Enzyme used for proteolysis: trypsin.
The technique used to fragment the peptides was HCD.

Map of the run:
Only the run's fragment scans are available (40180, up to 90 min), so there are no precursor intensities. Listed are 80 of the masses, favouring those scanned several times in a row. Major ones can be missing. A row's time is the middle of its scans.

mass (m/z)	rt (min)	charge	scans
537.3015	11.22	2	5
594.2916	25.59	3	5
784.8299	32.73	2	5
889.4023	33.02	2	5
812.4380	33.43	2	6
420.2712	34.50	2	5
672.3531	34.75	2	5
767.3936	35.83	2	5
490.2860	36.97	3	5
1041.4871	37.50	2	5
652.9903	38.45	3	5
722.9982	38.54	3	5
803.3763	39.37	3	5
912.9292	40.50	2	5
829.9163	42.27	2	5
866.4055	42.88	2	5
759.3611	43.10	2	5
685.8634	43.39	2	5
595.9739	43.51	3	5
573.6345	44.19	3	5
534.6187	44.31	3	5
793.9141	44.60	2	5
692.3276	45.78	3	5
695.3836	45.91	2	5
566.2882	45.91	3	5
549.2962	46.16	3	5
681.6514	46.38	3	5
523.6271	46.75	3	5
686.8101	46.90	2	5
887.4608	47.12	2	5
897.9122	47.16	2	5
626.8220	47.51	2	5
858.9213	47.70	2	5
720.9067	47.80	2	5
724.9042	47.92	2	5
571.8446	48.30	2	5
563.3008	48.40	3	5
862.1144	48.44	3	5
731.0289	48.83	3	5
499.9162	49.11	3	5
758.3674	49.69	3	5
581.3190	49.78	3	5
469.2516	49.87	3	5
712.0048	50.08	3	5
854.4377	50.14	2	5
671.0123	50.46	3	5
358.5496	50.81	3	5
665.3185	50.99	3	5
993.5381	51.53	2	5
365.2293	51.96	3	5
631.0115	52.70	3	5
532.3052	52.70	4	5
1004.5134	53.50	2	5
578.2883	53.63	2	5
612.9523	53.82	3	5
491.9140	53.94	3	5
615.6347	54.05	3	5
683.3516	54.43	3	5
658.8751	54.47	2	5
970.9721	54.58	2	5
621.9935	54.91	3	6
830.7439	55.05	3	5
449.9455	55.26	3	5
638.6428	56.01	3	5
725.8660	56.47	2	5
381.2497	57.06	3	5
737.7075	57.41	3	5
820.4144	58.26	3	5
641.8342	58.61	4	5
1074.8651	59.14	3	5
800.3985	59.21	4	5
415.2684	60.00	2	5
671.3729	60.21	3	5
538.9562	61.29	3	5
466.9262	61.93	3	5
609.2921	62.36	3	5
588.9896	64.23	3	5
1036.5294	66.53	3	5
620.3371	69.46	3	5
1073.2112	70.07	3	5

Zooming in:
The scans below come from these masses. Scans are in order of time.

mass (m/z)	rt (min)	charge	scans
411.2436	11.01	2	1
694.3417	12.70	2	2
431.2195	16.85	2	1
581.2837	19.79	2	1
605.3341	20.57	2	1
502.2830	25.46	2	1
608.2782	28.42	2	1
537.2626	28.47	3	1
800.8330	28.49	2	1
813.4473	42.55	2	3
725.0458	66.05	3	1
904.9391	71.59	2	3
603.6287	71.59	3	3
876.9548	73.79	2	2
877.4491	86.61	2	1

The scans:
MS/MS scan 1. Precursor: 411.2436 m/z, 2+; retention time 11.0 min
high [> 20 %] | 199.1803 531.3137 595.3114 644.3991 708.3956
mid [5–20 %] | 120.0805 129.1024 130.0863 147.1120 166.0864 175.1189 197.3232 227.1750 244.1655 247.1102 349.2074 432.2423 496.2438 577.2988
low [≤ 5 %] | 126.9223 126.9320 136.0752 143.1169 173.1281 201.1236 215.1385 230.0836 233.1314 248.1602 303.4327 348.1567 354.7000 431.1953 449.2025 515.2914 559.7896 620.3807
Plausible peptides:
#1 IIVM(+15.99)TTK: 99%
What each peak is: 129.1024: y1-H2O, 130.0863: y1-NH3, 147.1120: y1, 199.1803: a2, 227.1750: b2, 247.1102: VM(+15.99) internal, 248.1602: y2, 348.1567: VM(+15.99)T internal, 349.2074: y3, 354.7000: y6^2, 432.2423: y4-CH4SO, 449.2025: VM(+15.99)TT internal, 496.2438: y4, 531.3137: y5-CH4SO, 577.2988: y5-H2O, 595.3114: y5, 644.3991: y6-CH4SO, 708.3956: y6

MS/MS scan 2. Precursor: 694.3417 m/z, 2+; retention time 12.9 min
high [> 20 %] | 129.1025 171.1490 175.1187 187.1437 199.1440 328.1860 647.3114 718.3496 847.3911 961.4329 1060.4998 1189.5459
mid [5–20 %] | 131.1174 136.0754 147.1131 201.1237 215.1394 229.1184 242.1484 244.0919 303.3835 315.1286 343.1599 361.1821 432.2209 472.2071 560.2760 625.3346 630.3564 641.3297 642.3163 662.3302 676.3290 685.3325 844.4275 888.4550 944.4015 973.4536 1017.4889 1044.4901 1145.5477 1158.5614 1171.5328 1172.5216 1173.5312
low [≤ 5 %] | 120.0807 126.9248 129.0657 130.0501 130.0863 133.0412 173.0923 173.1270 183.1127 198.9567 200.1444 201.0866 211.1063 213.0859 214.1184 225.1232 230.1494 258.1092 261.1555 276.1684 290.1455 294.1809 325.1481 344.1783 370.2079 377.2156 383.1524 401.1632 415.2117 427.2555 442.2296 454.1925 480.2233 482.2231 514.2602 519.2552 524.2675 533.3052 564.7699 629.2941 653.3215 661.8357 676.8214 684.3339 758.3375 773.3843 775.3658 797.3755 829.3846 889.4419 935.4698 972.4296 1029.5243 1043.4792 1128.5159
Plausible peptides:
#1 VVEVNEASQAGER: 99%
What each peak is: 129.0657: AG internal, 171.1490: a2, 173.0923: EA-CO internal, 175.1187: y1, 199.1440: b2, 201.0866: EA internal, 201.1237: VE-CO internal, 211.1063: VE-H2O internal, 214.1184: VN internal, 229.1184: VE internal, 244.0919: NE internal, 258.1092: AGE internal, 315.1286: NEA internal, 325.1481: EVN-H2O internal, 328.1860: b3, 343.1599: EVN internal, 361.1821: y3, 427.2555: b4, 432.2209: y4, 442.2296: VEVN internal, 472.2071: EVNE internal, 524.2675: b5-NH3, 560.2760: y5, 629.2941: y6-H2O, 647.3114: y6, 685.3325: parent-H2O^2, 718.3496: y7, 829.3846: y8-H2O, 847.3911: y8, 944.4015: y9-NH3, 961.4329: y9, 1043.4792: y10-NH3, 1060.4998: y10, 1171.5328: y11-H2O, 1172.5216: y11-NH3, 1173.5312: y11-NH3 iso1, 1189.5459: y11

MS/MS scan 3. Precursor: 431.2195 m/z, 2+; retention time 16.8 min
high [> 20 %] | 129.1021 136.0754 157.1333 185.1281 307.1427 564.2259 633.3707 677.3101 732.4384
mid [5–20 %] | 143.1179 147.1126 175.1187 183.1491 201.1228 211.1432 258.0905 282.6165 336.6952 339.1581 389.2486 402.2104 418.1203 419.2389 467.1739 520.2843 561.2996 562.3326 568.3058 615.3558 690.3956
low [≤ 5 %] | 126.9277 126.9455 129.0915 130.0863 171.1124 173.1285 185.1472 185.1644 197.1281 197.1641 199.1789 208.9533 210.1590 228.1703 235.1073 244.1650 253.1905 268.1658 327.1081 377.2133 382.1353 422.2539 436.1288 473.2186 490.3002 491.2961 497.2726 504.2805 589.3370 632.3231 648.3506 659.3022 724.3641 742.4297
Plausible peptides:
#1 AIIPC(+57.02)C(+57.02)K: 85%
#2 something else: 15%
What each peak is: 129.1021: y1-H2O, 130.0863: y1-NH3, 147.1126: y1, 157.1333: a2, 183.1491: IP-CO internal, 185.1281: b2, 211.1432: IP internal, 258.0905: PC(+57.02) internal, 282.6165: y4^2, 307.1427: y2, 339.1581: y5^2, 418.1203: PC(+57.02)C(+57.02) internal, 467.1739: y3, 564.2259: y4, 677.3101: y5

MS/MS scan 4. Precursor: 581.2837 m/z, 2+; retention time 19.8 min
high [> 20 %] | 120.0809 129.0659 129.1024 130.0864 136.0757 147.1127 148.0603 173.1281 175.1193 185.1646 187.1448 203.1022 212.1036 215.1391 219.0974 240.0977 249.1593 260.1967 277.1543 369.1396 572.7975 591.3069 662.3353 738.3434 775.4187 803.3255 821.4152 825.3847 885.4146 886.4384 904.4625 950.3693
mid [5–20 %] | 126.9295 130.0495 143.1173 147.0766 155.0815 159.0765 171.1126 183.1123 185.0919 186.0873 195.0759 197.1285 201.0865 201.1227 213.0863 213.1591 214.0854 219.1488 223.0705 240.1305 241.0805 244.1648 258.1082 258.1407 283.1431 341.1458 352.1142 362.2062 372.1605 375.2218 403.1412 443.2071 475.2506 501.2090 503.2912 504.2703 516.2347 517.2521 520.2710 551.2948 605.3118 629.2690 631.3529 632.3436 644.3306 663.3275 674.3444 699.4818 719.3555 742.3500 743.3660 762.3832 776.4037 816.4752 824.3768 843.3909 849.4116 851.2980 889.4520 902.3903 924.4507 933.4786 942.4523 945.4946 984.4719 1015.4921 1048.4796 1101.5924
Plausible peptides:
#1 EQELGTEDLK: 99%
What each peak is: 129.1024: y1-H2O, 130.0864: y1-NH3, 147.1127: y1, 240.0977: b2-H2O, 241.0805: b2-NH3, 258.1082: b2, 260.1967: y2, 369.1396: b3-H2O, 375.2218: y3, 504.2703: y4, 605.3118: y5, 644.3306: y6-H2O, 662.3353: y6, 775.4187: y7, 904.4625: y8, 1015.4921: y9-NH3

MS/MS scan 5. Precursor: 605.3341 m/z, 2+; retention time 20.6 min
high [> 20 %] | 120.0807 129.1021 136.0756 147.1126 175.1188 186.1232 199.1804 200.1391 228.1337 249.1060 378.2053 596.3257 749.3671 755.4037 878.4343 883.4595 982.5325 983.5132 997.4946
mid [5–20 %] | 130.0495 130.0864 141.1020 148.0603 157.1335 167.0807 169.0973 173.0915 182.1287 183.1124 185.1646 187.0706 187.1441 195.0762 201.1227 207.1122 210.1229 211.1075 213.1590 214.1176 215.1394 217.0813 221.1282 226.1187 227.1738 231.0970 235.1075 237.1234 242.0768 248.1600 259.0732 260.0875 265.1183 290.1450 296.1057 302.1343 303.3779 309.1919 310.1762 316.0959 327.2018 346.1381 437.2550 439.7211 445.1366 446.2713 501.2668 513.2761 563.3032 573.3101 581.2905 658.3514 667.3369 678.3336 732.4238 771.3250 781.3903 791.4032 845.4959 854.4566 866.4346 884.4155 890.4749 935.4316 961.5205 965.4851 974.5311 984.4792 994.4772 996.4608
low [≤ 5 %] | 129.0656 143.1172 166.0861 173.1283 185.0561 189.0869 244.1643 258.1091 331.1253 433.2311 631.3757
Plausible peptides:
#1 QVVQPPDTVAR: 99%
What each peak is: 175.1188: y1, 200.1391: a2, 210.1229: b2-H2O, 211.1075: b2-NH3, 228.1337: b2, 309.1919: b3-H2O, 310.1762: b3-NH3, 327.2018: b3, 378.2053: y7^2, 433.2311: y8-H2O^2, 446.2713: y4, 581.2905: PPDTVA internal, 596.3257: parent-H2O^2, 658.3514: y6, 755.4037: y7, 866.4346: y8-NH3, 883.4595: y8, 982.5325: y9

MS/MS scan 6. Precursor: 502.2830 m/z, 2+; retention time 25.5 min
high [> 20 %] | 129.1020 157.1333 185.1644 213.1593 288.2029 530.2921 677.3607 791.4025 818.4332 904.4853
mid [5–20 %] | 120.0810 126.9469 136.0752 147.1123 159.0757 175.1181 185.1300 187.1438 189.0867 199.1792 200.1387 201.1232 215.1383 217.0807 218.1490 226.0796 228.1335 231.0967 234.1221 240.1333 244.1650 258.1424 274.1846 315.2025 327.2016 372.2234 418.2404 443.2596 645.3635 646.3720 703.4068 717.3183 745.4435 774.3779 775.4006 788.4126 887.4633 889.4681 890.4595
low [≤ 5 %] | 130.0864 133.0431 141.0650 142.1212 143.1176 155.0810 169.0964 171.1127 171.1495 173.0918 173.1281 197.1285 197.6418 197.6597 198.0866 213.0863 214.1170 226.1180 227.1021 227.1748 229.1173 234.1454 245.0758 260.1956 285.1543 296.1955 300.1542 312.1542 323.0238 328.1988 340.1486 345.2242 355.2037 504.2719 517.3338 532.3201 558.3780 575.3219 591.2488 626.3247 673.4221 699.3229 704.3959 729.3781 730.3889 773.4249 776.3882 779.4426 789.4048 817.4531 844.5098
Plausible peptides:
#1 VLNFSAGPAK: 99%
What each peak is: 120.0810: imm F, 129.1020: y1-H2O, 130.0864: y1-NH3, 141.0650: SA-H2O internal, 147.1123: y1, 155.0810: GP internal, 159.0757: SA internal, 169.0964: PA internal, 185.1644: a2, 200.1387: y2-H2O, 201.1232: y2-NH3, 213.1593: b2, 218.1490: y2, 226.1180: AGP internal, 228.1335: LN internal, 315.2025: y3, 327.2016: b3, 372.2234: y4, 443.2596: y5, 530.2921: y6, 677.3607: y7, 774.3779: y8-NH3, 791.4025: y8, 887.4633: y9-NH3, 904.4853: y9

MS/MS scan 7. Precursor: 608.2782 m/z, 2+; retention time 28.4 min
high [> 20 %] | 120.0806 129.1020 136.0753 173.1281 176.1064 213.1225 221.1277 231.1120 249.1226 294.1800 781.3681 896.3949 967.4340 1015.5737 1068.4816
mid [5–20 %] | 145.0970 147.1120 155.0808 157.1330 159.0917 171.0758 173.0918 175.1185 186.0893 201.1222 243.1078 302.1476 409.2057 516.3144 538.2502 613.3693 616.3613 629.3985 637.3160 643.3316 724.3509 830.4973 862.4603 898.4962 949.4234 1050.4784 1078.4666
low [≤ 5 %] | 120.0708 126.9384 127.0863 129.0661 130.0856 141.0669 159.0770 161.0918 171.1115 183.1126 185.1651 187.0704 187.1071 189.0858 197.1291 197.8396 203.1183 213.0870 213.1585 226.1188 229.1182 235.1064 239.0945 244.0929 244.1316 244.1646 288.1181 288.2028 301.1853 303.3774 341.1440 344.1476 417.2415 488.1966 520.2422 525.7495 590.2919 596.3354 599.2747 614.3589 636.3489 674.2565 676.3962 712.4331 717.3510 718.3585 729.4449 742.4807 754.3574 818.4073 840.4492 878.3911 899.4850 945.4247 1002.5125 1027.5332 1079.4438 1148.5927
Plausible peptides:
#1 FTADGSVEDFK: 99%
What each peak is: 120.0806: imm F, 129.1020: y1-H2O, 130.0856: y1-NH3, 145.0970: TA-CO internal, 147.1120: y1, 155.0808: TA-H2O internal, 159.0770: AD-CO internal, 173.0918: TA internal, 187.0704: AD internal, 187.1071: SV internal, 201.1222: VE-CO internal, 221.1277: a2, 229.1182: VE internal, 231.1120: b2-H2O, 244.0929: ADG internal, 249.1226: b2, 288.1181: TAD internal, 294.1800: y2, 302.1476: b3-H2O, 409.2057: y3, 520.2422: y4-H2O, 538.2502: y4, 599.2747: parent-H2O^2, 637.3160: y5, 724.3509: y6, 781.3681: y7, 878.3911: y8-H2O, 896.3949: y8, 949.4234: y9-H2O, 967.4340: y9, 1050.4784: y10-H2O, 1068.4816: y10

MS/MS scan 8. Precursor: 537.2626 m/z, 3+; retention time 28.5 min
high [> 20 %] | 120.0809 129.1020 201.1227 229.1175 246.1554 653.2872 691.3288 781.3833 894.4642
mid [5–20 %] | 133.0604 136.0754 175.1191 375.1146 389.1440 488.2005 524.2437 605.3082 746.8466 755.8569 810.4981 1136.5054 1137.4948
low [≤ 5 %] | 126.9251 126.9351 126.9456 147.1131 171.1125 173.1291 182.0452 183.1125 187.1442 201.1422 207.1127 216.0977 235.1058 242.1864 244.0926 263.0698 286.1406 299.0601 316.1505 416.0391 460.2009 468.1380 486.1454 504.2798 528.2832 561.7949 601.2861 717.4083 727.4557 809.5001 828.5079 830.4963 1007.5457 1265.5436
Plausible peptides:
#1 VEGDSDLLKEYDAR: 99%
What each peak is: 136.0754: imm Y, 175.1191: y1, 201.1227: a2, 229.1175: b2, 242.1864: LK internal, 246.1554: y2, 286.1406: b3, 316.1505: SDL internal, 375.1146: GDSD internal, 460.2009: a5, 488.2005: b5, 504.2798: y8^2, 524.2437: y4, 561.7949: y9^2, 605.3082: y10^2, 653.2872: y5, 691.3288: y12^2, 746.8466: y13-H2O^2, 755.8569: y13^2, 781.3833: y6, 894.4642: y7, 1007.5457: y8

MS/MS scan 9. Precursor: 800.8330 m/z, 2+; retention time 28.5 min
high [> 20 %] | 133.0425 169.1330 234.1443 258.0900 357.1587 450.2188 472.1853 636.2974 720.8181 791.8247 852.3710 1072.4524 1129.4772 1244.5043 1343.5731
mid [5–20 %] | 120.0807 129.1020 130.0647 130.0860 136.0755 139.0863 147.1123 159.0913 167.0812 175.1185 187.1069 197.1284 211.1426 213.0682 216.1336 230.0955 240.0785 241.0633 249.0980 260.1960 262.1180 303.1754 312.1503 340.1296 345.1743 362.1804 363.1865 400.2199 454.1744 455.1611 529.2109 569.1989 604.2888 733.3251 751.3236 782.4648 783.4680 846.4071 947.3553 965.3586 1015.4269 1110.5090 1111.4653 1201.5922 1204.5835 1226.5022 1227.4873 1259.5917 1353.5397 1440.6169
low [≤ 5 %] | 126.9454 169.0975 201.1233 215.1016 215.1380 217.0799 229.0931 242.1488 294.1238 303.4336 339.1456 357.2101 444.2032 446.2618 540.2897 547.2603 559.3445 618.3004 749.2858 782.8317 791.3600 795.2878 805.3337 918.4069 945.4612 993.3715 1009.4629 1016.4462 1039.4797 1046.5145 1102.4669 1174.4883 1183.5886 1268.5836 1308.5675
Plausible peptides:
#1 C(+57.02)PVDGGYTDWSESK: 99%
What each peak is: 129.1020: y1-H2O, 130.0860: y1-NH3, 133.0425: a1, 136.0755: imm Y, 147.1123: y1, 159.0913: imm W, 169.1330: PV-CO internal, 187.1069: VD-CO internal, 197.1284: PV internal, 215.1016: VD internal, 216.1336: y2-H2O, 217.0799: TD internal, 230.0955: a2, 234.1443: y2, 240.0785: b2-H2O, 258.0900: b2, 339.1456: b3-H2O, 345.1743: y3-H2O, 357.1587: b3, 363.1865: y3, 450.2188: y4, 454.1744: b4-H2O, 472.1853: b4, 529.2109: b5, 636.2974: y5, 720.8181: y13^2, 749.2858: b7, 751.3236: y6, 791.8247: parent-H2O^2, 852.3710: y7, 947.3553: b9-H2O, 965.3586: b9, 1015.4269: y8, 1072.4524: y9, 1111.4653: y10-H2O, 1129.4772: y10, 1226.5022: y11-H2O, 1227.4873: y11-NH3, 1244.5043: y11, 1343.5731: y12, 1440.6169: y13

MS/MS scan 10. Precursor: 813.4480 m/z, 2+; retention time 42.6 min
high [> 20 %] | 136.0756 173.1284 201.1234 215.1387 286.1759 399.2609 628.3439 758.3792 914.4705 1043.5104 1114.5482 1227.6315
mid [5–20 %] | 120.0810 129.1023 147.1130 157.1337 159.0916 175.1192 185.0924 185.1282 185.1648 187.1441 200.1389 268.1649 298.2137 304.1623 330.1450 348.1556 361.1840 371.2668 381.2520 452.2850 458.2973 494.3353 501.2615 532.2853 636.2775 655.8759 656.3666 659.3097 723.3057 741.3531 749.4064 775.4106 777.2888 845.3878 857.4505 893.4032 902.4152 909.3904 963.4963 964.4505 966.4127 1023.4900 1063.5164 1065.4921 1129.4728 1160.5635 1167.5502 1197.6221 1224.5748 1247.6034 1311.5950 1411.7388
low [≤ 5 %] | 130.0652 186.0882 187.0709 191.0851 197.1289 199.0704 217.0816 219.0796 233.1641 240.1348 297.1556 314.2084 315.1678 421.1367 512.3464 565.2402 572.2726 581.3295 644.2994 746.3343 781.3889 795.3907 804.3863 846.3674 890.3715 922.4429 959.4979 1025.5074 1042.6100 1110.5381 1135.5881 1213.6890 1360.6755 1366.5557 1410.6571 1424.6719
Plausible peptides:
#1 TIAIIAEGVPEQQTR: 99%
What each peak is: 157.1337: IA-CO internal, 175.1192: y1, 185.1282: IA internal, 187.0709: EG internal, 187.1441: a2, 197.1289: b2-H2O, 215.1387: b2, 268.1649: b3-H2O, 286.1759: b3, 298.2137: IAI internal, 371.2668: a4, 381.2520: b4-H2O, 399.2609: b4, 494.3353: b5-H2O, 512.3464: b5, 532.2853: y4, 644.2994: y5-NH3, 741.3531: y6-NH3, 758.3792: y6, 857.4505: y7, 914.4705: y8, 1025.5074: y9-H2O, 1043.5104: y9, 1114.5482: y10, 1227.6315: y11

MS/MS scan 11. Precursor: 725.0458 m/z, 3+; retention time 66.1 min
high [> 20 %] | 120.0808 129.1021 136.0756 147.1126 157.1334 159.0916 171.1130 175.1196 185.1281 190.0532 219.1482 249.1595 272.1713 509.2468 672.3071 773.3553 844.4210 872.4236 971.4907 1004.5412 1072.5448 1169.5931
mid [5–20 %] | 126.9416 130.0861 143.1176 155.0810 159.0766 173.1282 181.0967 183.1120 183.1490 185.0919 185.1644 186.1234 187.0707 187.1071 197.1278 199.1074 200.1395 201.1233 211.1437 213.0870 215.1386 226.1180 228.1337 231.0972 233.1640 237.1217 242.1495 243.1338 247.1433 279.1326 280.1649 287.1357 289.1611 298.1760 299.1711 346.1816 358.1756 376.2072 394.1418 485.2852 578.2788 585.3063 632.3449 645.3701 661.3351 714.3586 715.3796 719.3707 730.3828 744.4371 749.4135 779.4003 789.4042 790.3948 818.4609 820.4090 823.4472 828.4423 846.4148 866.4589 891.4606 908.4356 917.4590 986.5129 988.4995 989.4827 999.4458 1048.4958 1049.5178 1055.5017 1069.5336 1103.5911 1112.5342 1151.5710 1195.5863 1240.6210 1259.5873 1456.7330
Plausible peptides:
#1 LYTEAIELAPTVVTYYGNR: 95%
What each peak is: 136.0756: imm Y, 175.1196: y1, 249.1595: a2, 280.1649: PTV-H2O internal, 289.1611: y2, 298.1760: PTV internal, 346.1816: y3, 509.2468: y4, 578.2788: b5, 585.3063: y10^2, 672.3071: y5, 719.3707: parent-NH3^3, 773.3553: y6, 789.4042: y14-H2O^2, 820.4090: b7, 872.4236: y7, 971.4907: y8, 986.5129: b9-H2O, 1004.5412: b9, 1055.5017: y9-NH3, 1072.5448: y9, 1151.5710: y10-H2O, 1169.5931: y10, 1240.6210: y11

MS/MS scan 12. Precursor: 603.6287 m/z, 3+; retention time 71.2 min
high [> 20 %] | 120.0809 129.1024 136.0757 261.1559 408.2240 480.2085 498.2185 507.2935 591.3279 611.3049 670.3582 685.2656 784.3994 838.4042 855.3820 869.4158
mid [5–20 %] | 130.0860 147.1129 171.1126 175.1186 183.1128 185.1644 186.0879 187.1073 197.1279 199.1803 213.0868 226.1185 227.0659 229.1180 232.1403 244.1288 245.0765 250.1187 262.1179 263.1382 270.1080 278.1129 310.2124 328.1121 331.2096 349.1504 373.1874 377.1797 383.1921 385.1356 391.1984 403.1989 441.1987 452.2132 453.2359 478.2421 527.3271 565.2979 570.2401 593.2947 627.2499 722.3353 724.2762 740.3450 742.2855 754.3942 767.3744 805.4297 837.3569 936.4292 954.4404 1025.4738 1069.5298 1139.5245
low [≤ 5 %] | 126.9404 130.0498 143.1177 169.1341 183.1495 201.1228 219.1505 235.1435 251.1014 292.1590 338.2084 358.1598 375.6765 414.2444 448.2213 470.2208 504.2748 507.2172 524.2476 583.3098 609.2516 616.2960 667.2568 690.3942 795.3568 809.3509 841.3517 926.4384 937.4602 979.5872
Plausible peptides:
#1 LGPDDIEDVANYVFNK: 99%
What each peak is: 120.0809: imm F, 129.1024: y1-H2O, 130.0860: y1-NH3, 136.0757: imm Y, 143.1177: a2, 147.1129: y1, 171.1126: b2, 186.0879: AN internal, 201.1228: DI-CO internal, 213.0868: PD internal, 227.0659: ED-H2O internal, 229.1180: DI internal, 235.1435: YV-CO internal, 244.1288: y2-NH3, 245.0765: ED internal, 250.1187: NY-CO internal, 261.1559: y2, 262.1179: FN internal, 263.1382: YV internal, 270.1080: GPD internal, 278.1129: NY internal, 328.1121: PDD internal, 349.1504: ANY internal, 358.1598: DIE internal, 377.1797: NYV internal, 383.1921: b4, 385.1356: GPDD internal, 391.1984: y3-NH3, 408.2240: y3, 441.1987: PDDI internal, 448.2213: VANY internal, 470.2208: a5, 480.2085: b5-H2O, 498.2185: b5, 507.2935: y4, 524.2476: NYVF internal, 570.2401: PDDIE internal, 583.3098: a6, 593.2947: b6-H2O, 611.3049: b6, 670.3582: y5, 685.2656: PDDIED internal, 722.3353: b7-H2O, 740.3450: b7, 767.3744: y6-NH3, 784.3994: y6, 837.3569: b8-H2O, 838.4042: y7-NH3, 936.4292: b9-H2O, 954.4404: b9, 1025.4738: b10, 1069.5298: y9, 1139.5245: b11

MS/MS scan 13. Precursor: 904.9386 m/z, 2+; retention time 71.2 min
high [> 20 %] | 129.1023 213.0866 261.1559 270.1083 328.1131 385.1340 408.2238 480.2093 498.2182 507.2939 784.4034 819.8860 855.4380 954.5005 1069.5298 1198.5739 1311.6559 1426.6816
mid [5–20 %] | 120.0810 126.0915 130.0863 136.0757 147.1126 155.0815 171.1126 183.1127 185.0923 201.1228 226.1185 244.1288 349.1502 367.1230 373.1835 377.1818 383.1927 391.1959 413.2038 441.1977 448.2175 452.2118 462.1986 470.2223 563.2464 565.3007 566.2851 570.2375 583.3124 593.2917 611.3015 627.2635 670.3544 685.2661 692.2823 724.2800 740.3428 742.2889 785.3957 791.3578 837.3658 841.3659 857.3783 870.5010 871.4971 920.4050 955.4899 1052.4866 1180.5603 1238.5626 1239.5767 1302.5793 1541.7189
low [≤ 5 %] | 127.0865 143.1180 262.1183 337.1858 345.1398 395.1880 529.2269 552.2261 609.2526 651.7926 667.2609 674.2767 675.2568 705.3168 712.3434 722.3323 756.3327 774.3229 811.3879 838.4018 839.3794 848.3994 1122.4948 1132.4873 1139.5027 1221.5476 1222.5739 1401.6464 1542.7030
Same neutral mass as scan 12, in a different charge state and at about the same time. Shared peaks include scan 12's b7, y1, y2, y3, y4, y5, y6 and y9.
Plausible peptides:
#1 LGPDDIEDVANYVFNK: 99%
What each peak is: 120.0810: imm F, 127.0865: GP-CO internal, 129.1023: y1-H2O, 130.0863: y1-NH3, 136.0757: imm Y, 143.1180: a2, 147.1126: y1, 155.0815: GP internal, 171.1126: b2, 185.0923: PD-CO internal, 213.0866: PD internal, 244.1288: y2-NH3, 261.1559: y2, 262.1183: FN internal, 270.1083: GPD internal, 328.1131: PDD internal, 349.1502: ANY internal, 377.1818: NYV internal, 383.1927: b4, 385.1340: GPDD internal, 391.1959: y3-NH3, 408.2238: y3, 441.1977: PDDI internal, 448.2175: VANY internal, 470.2223: a5, 480.2093: b5-H2O, 498.2182: b5, 507.2939: y4, 570.2375: PDDIE internal, 593.2917: b6-H2O, 611.3015: b6, 670.3544: y5, 685.2661: PDDIED internal, 722.3323: b7-H2O, 740.3428: b7, 784.4034: y6, 819.8860: y14^2, 837.3658: b8-H2O, 838.4018: y7-NH3, 839.3794: y15-H2O^2, 848.3994: y15^2, 855.4380: y7, 954.5005: y8, 1069.5298: y9, 1122.4948: b11-NH3, 1180.5603: y10-H2O, 1198.5739: y10, 1302.5793: b12, 1311.6559: y11, 1401.6464: b13, 1426.6816: y12, 1541.7189: y13

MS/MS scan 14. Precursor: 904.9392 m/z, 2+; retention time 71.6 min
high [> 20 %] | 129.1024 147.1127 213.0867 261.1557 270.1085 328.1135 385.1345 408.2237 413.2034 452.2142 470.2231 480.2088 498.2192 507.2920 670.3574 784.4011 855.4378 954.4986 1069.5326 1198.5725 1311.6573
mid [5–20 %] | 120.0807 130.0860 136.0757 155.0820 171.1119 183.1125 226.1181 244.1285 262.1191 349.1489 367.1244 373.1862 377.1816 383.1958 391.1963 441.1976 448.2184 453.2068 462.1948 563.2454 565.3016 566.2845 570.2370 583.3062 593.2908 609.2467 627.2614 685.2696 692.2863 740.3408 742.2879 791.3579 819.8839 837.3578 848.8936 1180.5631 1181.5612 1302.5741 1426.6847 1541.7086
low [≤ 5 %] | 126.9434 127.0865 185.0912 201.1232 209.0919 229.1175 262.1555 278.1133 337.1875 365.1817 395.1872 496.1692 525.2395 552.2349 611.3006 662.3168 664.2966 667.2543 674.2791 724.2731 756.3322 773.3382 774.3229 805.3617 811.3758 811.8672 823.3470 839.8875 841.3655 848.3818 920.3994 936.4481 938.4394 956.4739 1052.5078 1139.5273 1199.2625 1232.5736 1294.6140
The same neutral mass as scan 12, at another charge and at about the same time. Recurring here: scan 12's b11, y1, y2, y3, y4, y5, y6 and y9.
Plausible peptides:
#1 LGPDDIEDVANYVFNK: 99%
What each peak is: 120.0807: imm F, 127.0865: GP-CO internal, 129.1024: y1-H2O, 130.0860: y1-NH3, 136.0757: imm Y, 147.1127: y1, 155.0820: GP internal, 171.1119: b2, 185.0912: PD-CO internal, 201.1232: DI-CO internal, 213.0867: PD internal, 229.1175: DI internal, 244.1285: y2-NH3, 261.1557: y2, 262.1191: FN internal, 270.1085: GPD internal, 278.1133: NY internal, 328.1135: PDD internal, 349.1489: ANY internal, 365.1817: b4-H2O, 377.1816: NYV internal, 383.1958: b4, 385.1345: GPDD internal, 391.1963: y3-NH3, 408.2237: y3, 441.1976: PDDI internal, 448.2184: VANY internal, 470.2231: a5, 480.2088: b5-H2O, 498.2192: b5, 507.2920: y4, 570.2370: PDDIE internal, 583.3062: a6, 593.2908: b6-H2O, 611.3006: b6, 670.3574: y5, 685.2696: PDDIED internal, 740.3408: b7, 784.4011: y6, 811.3758: y14-NH3^2, 819.8839: y14^2, 837.3578: b8-H2O, 839.8875: y15-NH3^2, 848.3818: y15^2, 855.4378: y7, 954.4986: y8, 1052.5078: y9-NH3, 1069.5326: y9, 1139.5273: b11, 1180.5631: y10-H2O, 1181.5612: y10-NH3, 1198.5725: y10, 1294.6140: y11-NH3, 1302.5741: b12, 1311.6573: y11, 1426.6847: y12, 1541.7086: y13

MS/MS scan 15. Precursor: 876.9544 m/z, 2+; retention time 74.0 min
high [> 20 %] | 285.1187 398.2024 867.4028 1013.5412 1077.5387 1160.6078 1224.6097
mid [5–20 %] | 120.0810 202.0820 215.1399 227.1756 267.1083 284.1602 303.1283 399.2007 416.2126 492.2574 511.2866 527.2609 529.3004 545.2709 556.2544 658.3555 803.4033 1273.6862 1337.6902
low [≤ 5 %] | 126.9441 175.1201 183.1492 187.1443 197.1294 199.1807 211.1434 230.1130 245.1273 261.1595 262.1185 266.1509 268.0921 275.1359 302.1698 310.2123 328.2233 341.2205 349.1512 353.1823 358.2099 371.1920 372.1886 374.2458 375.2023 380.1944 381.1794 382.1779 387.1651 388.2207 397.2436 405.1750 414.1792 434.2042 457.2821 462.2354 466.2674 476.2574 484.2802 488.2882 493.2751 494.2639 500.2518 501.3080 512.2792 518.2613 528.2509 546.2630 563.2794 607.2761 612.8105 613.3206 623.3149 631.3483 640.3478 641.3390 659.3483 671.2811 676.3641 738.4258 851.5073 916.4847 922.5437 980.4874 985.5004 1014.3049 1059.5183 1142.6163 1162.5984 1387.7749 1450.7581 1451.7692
Plausible peptides:
#1 NSTILFPLPVDFM(+15.99)SR: 99%
What each peak is: 120.0810: imm F, 175.1201: y1, 183.1492: PL-CO internal, 187.1443: TI-CO internal, 197.1294: PV internal, 199.1807: IL-CO internal, 202.0820: b2, 211.1434: PL internal, 215.1399: TI internal, 227.1756: IL internal, 245.1273: y2-NH3, 261.1595: LF internal, 275.1359: a3, 284.1602: STI-H2O internal, 285.1187: b3-H2O, 302.1698: STI internal, 303.1283: b3, 310.2123: LPV internal, 328.2233: TIL internal, 358.2099: LFP internal, 374.2458: ILF internal, 388.2207: a4, 398.2024: b4-H2O, 416.2126: b4, 434.2042: y7^2, 492.2574: y4-CH4SO, 511.2866: b5-H2O, 529.3004: b5, 556.2544: y4, 612.8105: y10^2, 658.3555: b6-H2O, 671.2811: y5, 676.3641: b6, 803.4033: y7-CH4SO, 867.4028: y7, 916.4847: y8-CH4SO, 980.4874: y8, 1013.5412: y9-CH4SO, 1059.5183: y9-H2O, 1077.5387: y9, 1160.6078: y10-CH4SO, 1224.6097: y10, 1273.6862: y11-CH4SO, 1337.6902: y11, 1450.7581: y12, 1451.7692: y12 iso1

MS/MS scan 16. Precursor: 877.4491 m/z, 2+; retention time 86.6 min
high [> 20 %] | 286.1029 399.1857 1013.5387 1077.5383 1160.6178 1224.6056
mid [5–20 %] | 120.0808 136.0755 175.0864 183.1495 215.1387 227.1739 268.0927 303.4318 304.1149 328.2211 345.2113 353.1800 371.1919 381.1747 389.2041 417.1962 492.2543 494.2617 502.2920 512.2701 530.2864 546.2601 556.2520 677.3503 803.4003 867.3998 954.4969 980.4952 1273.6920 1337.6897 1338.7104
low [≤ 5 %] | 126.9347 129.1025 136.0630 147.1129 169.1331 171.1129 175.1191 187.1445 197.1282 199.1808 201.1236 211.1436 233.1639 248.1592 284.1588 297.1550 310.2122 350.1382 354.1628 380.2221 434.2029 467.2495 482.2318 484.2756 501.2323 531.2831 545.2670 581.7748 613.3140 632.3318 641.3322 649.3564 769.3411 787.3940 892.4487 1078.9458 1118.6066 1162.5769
Against scan 15, this peptide measures about 0.99 Da heavier. Recurring here: that scan's y1, y4, y7, y7^2, y8, y9, y10 and y11. Shifted by that mass: scan 15's b3 to 304.1149, b4 to 417.1962, b5 to 530.2864, b6 to 677.3503.
Plausible peptides:
#1 N(+0.98)STILFPLPVDFM(+15.99)SR: 98%
What each peak is: 120.0808: imm F, 169.1331: PV-CO internal, 175.1191: y1, 183.1495: PL-CO internal, 187.1445: TI-CO internal, 197.1282: PV internal, 199.1808: IL-CO internal, 211.1436: PL internal, 215.1387: TI internal, 227.1739: IL internal, 286.1029: b3-H2O, 304.1149: b3, 310.2122: LPV internal, 328.2211: TIL internal, 389.2041: a4, 399.1857: b4-H2O, 417.1962: b4, 434.2029: y7^2, 482.2318: y8-NH3^2, 492.2543: y4-CH4SO, 512.2701: b5-H2O, 530.2864: b5, 556.2520: y4, 649.3564: a6, 677.3503: b6, 803.4003: y7-CH4SO, 867.3998: y7, 980.4952: y8, 1013.5387: y9-CH4SO, 1077.5383: y9, 1224.6056: y10, 1273.6920: y11-CH4SO, 1337.6897: y11

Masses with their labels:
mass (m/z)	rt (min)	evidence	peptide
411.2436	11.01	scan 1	IIVM(+15.99)TTK
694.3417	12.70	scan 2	VVEVNEASQAGER
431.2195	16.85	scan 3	AIIPC(+57.02)C(+57.02)K
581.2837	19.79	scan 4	EQELGTEDLK
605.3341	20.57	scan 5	QVVQPPDTVAR
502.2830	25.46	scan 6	VLNFSAGPAK
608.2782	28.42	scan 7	FTADGSVEDFK
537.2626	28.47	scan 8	VEGDSDLLKEYDAR
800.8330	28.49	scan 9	C(+57.02)PVDGGYTDWSESK
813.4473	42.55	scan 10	TIAIIAEGVPEQQTR
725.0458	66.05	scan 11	LYTEAIELAPTVVTYYGNR
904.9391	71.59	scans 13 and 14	LGPDDIEDVANYVFNK
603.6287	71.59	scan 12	LGPDDIEDVANYVFNK
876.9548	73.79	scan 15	NSTILFPLPVDFM(+15.99)SR
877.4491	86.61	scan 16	N(+0.98)STILFPLPVDFM(+15.99)SR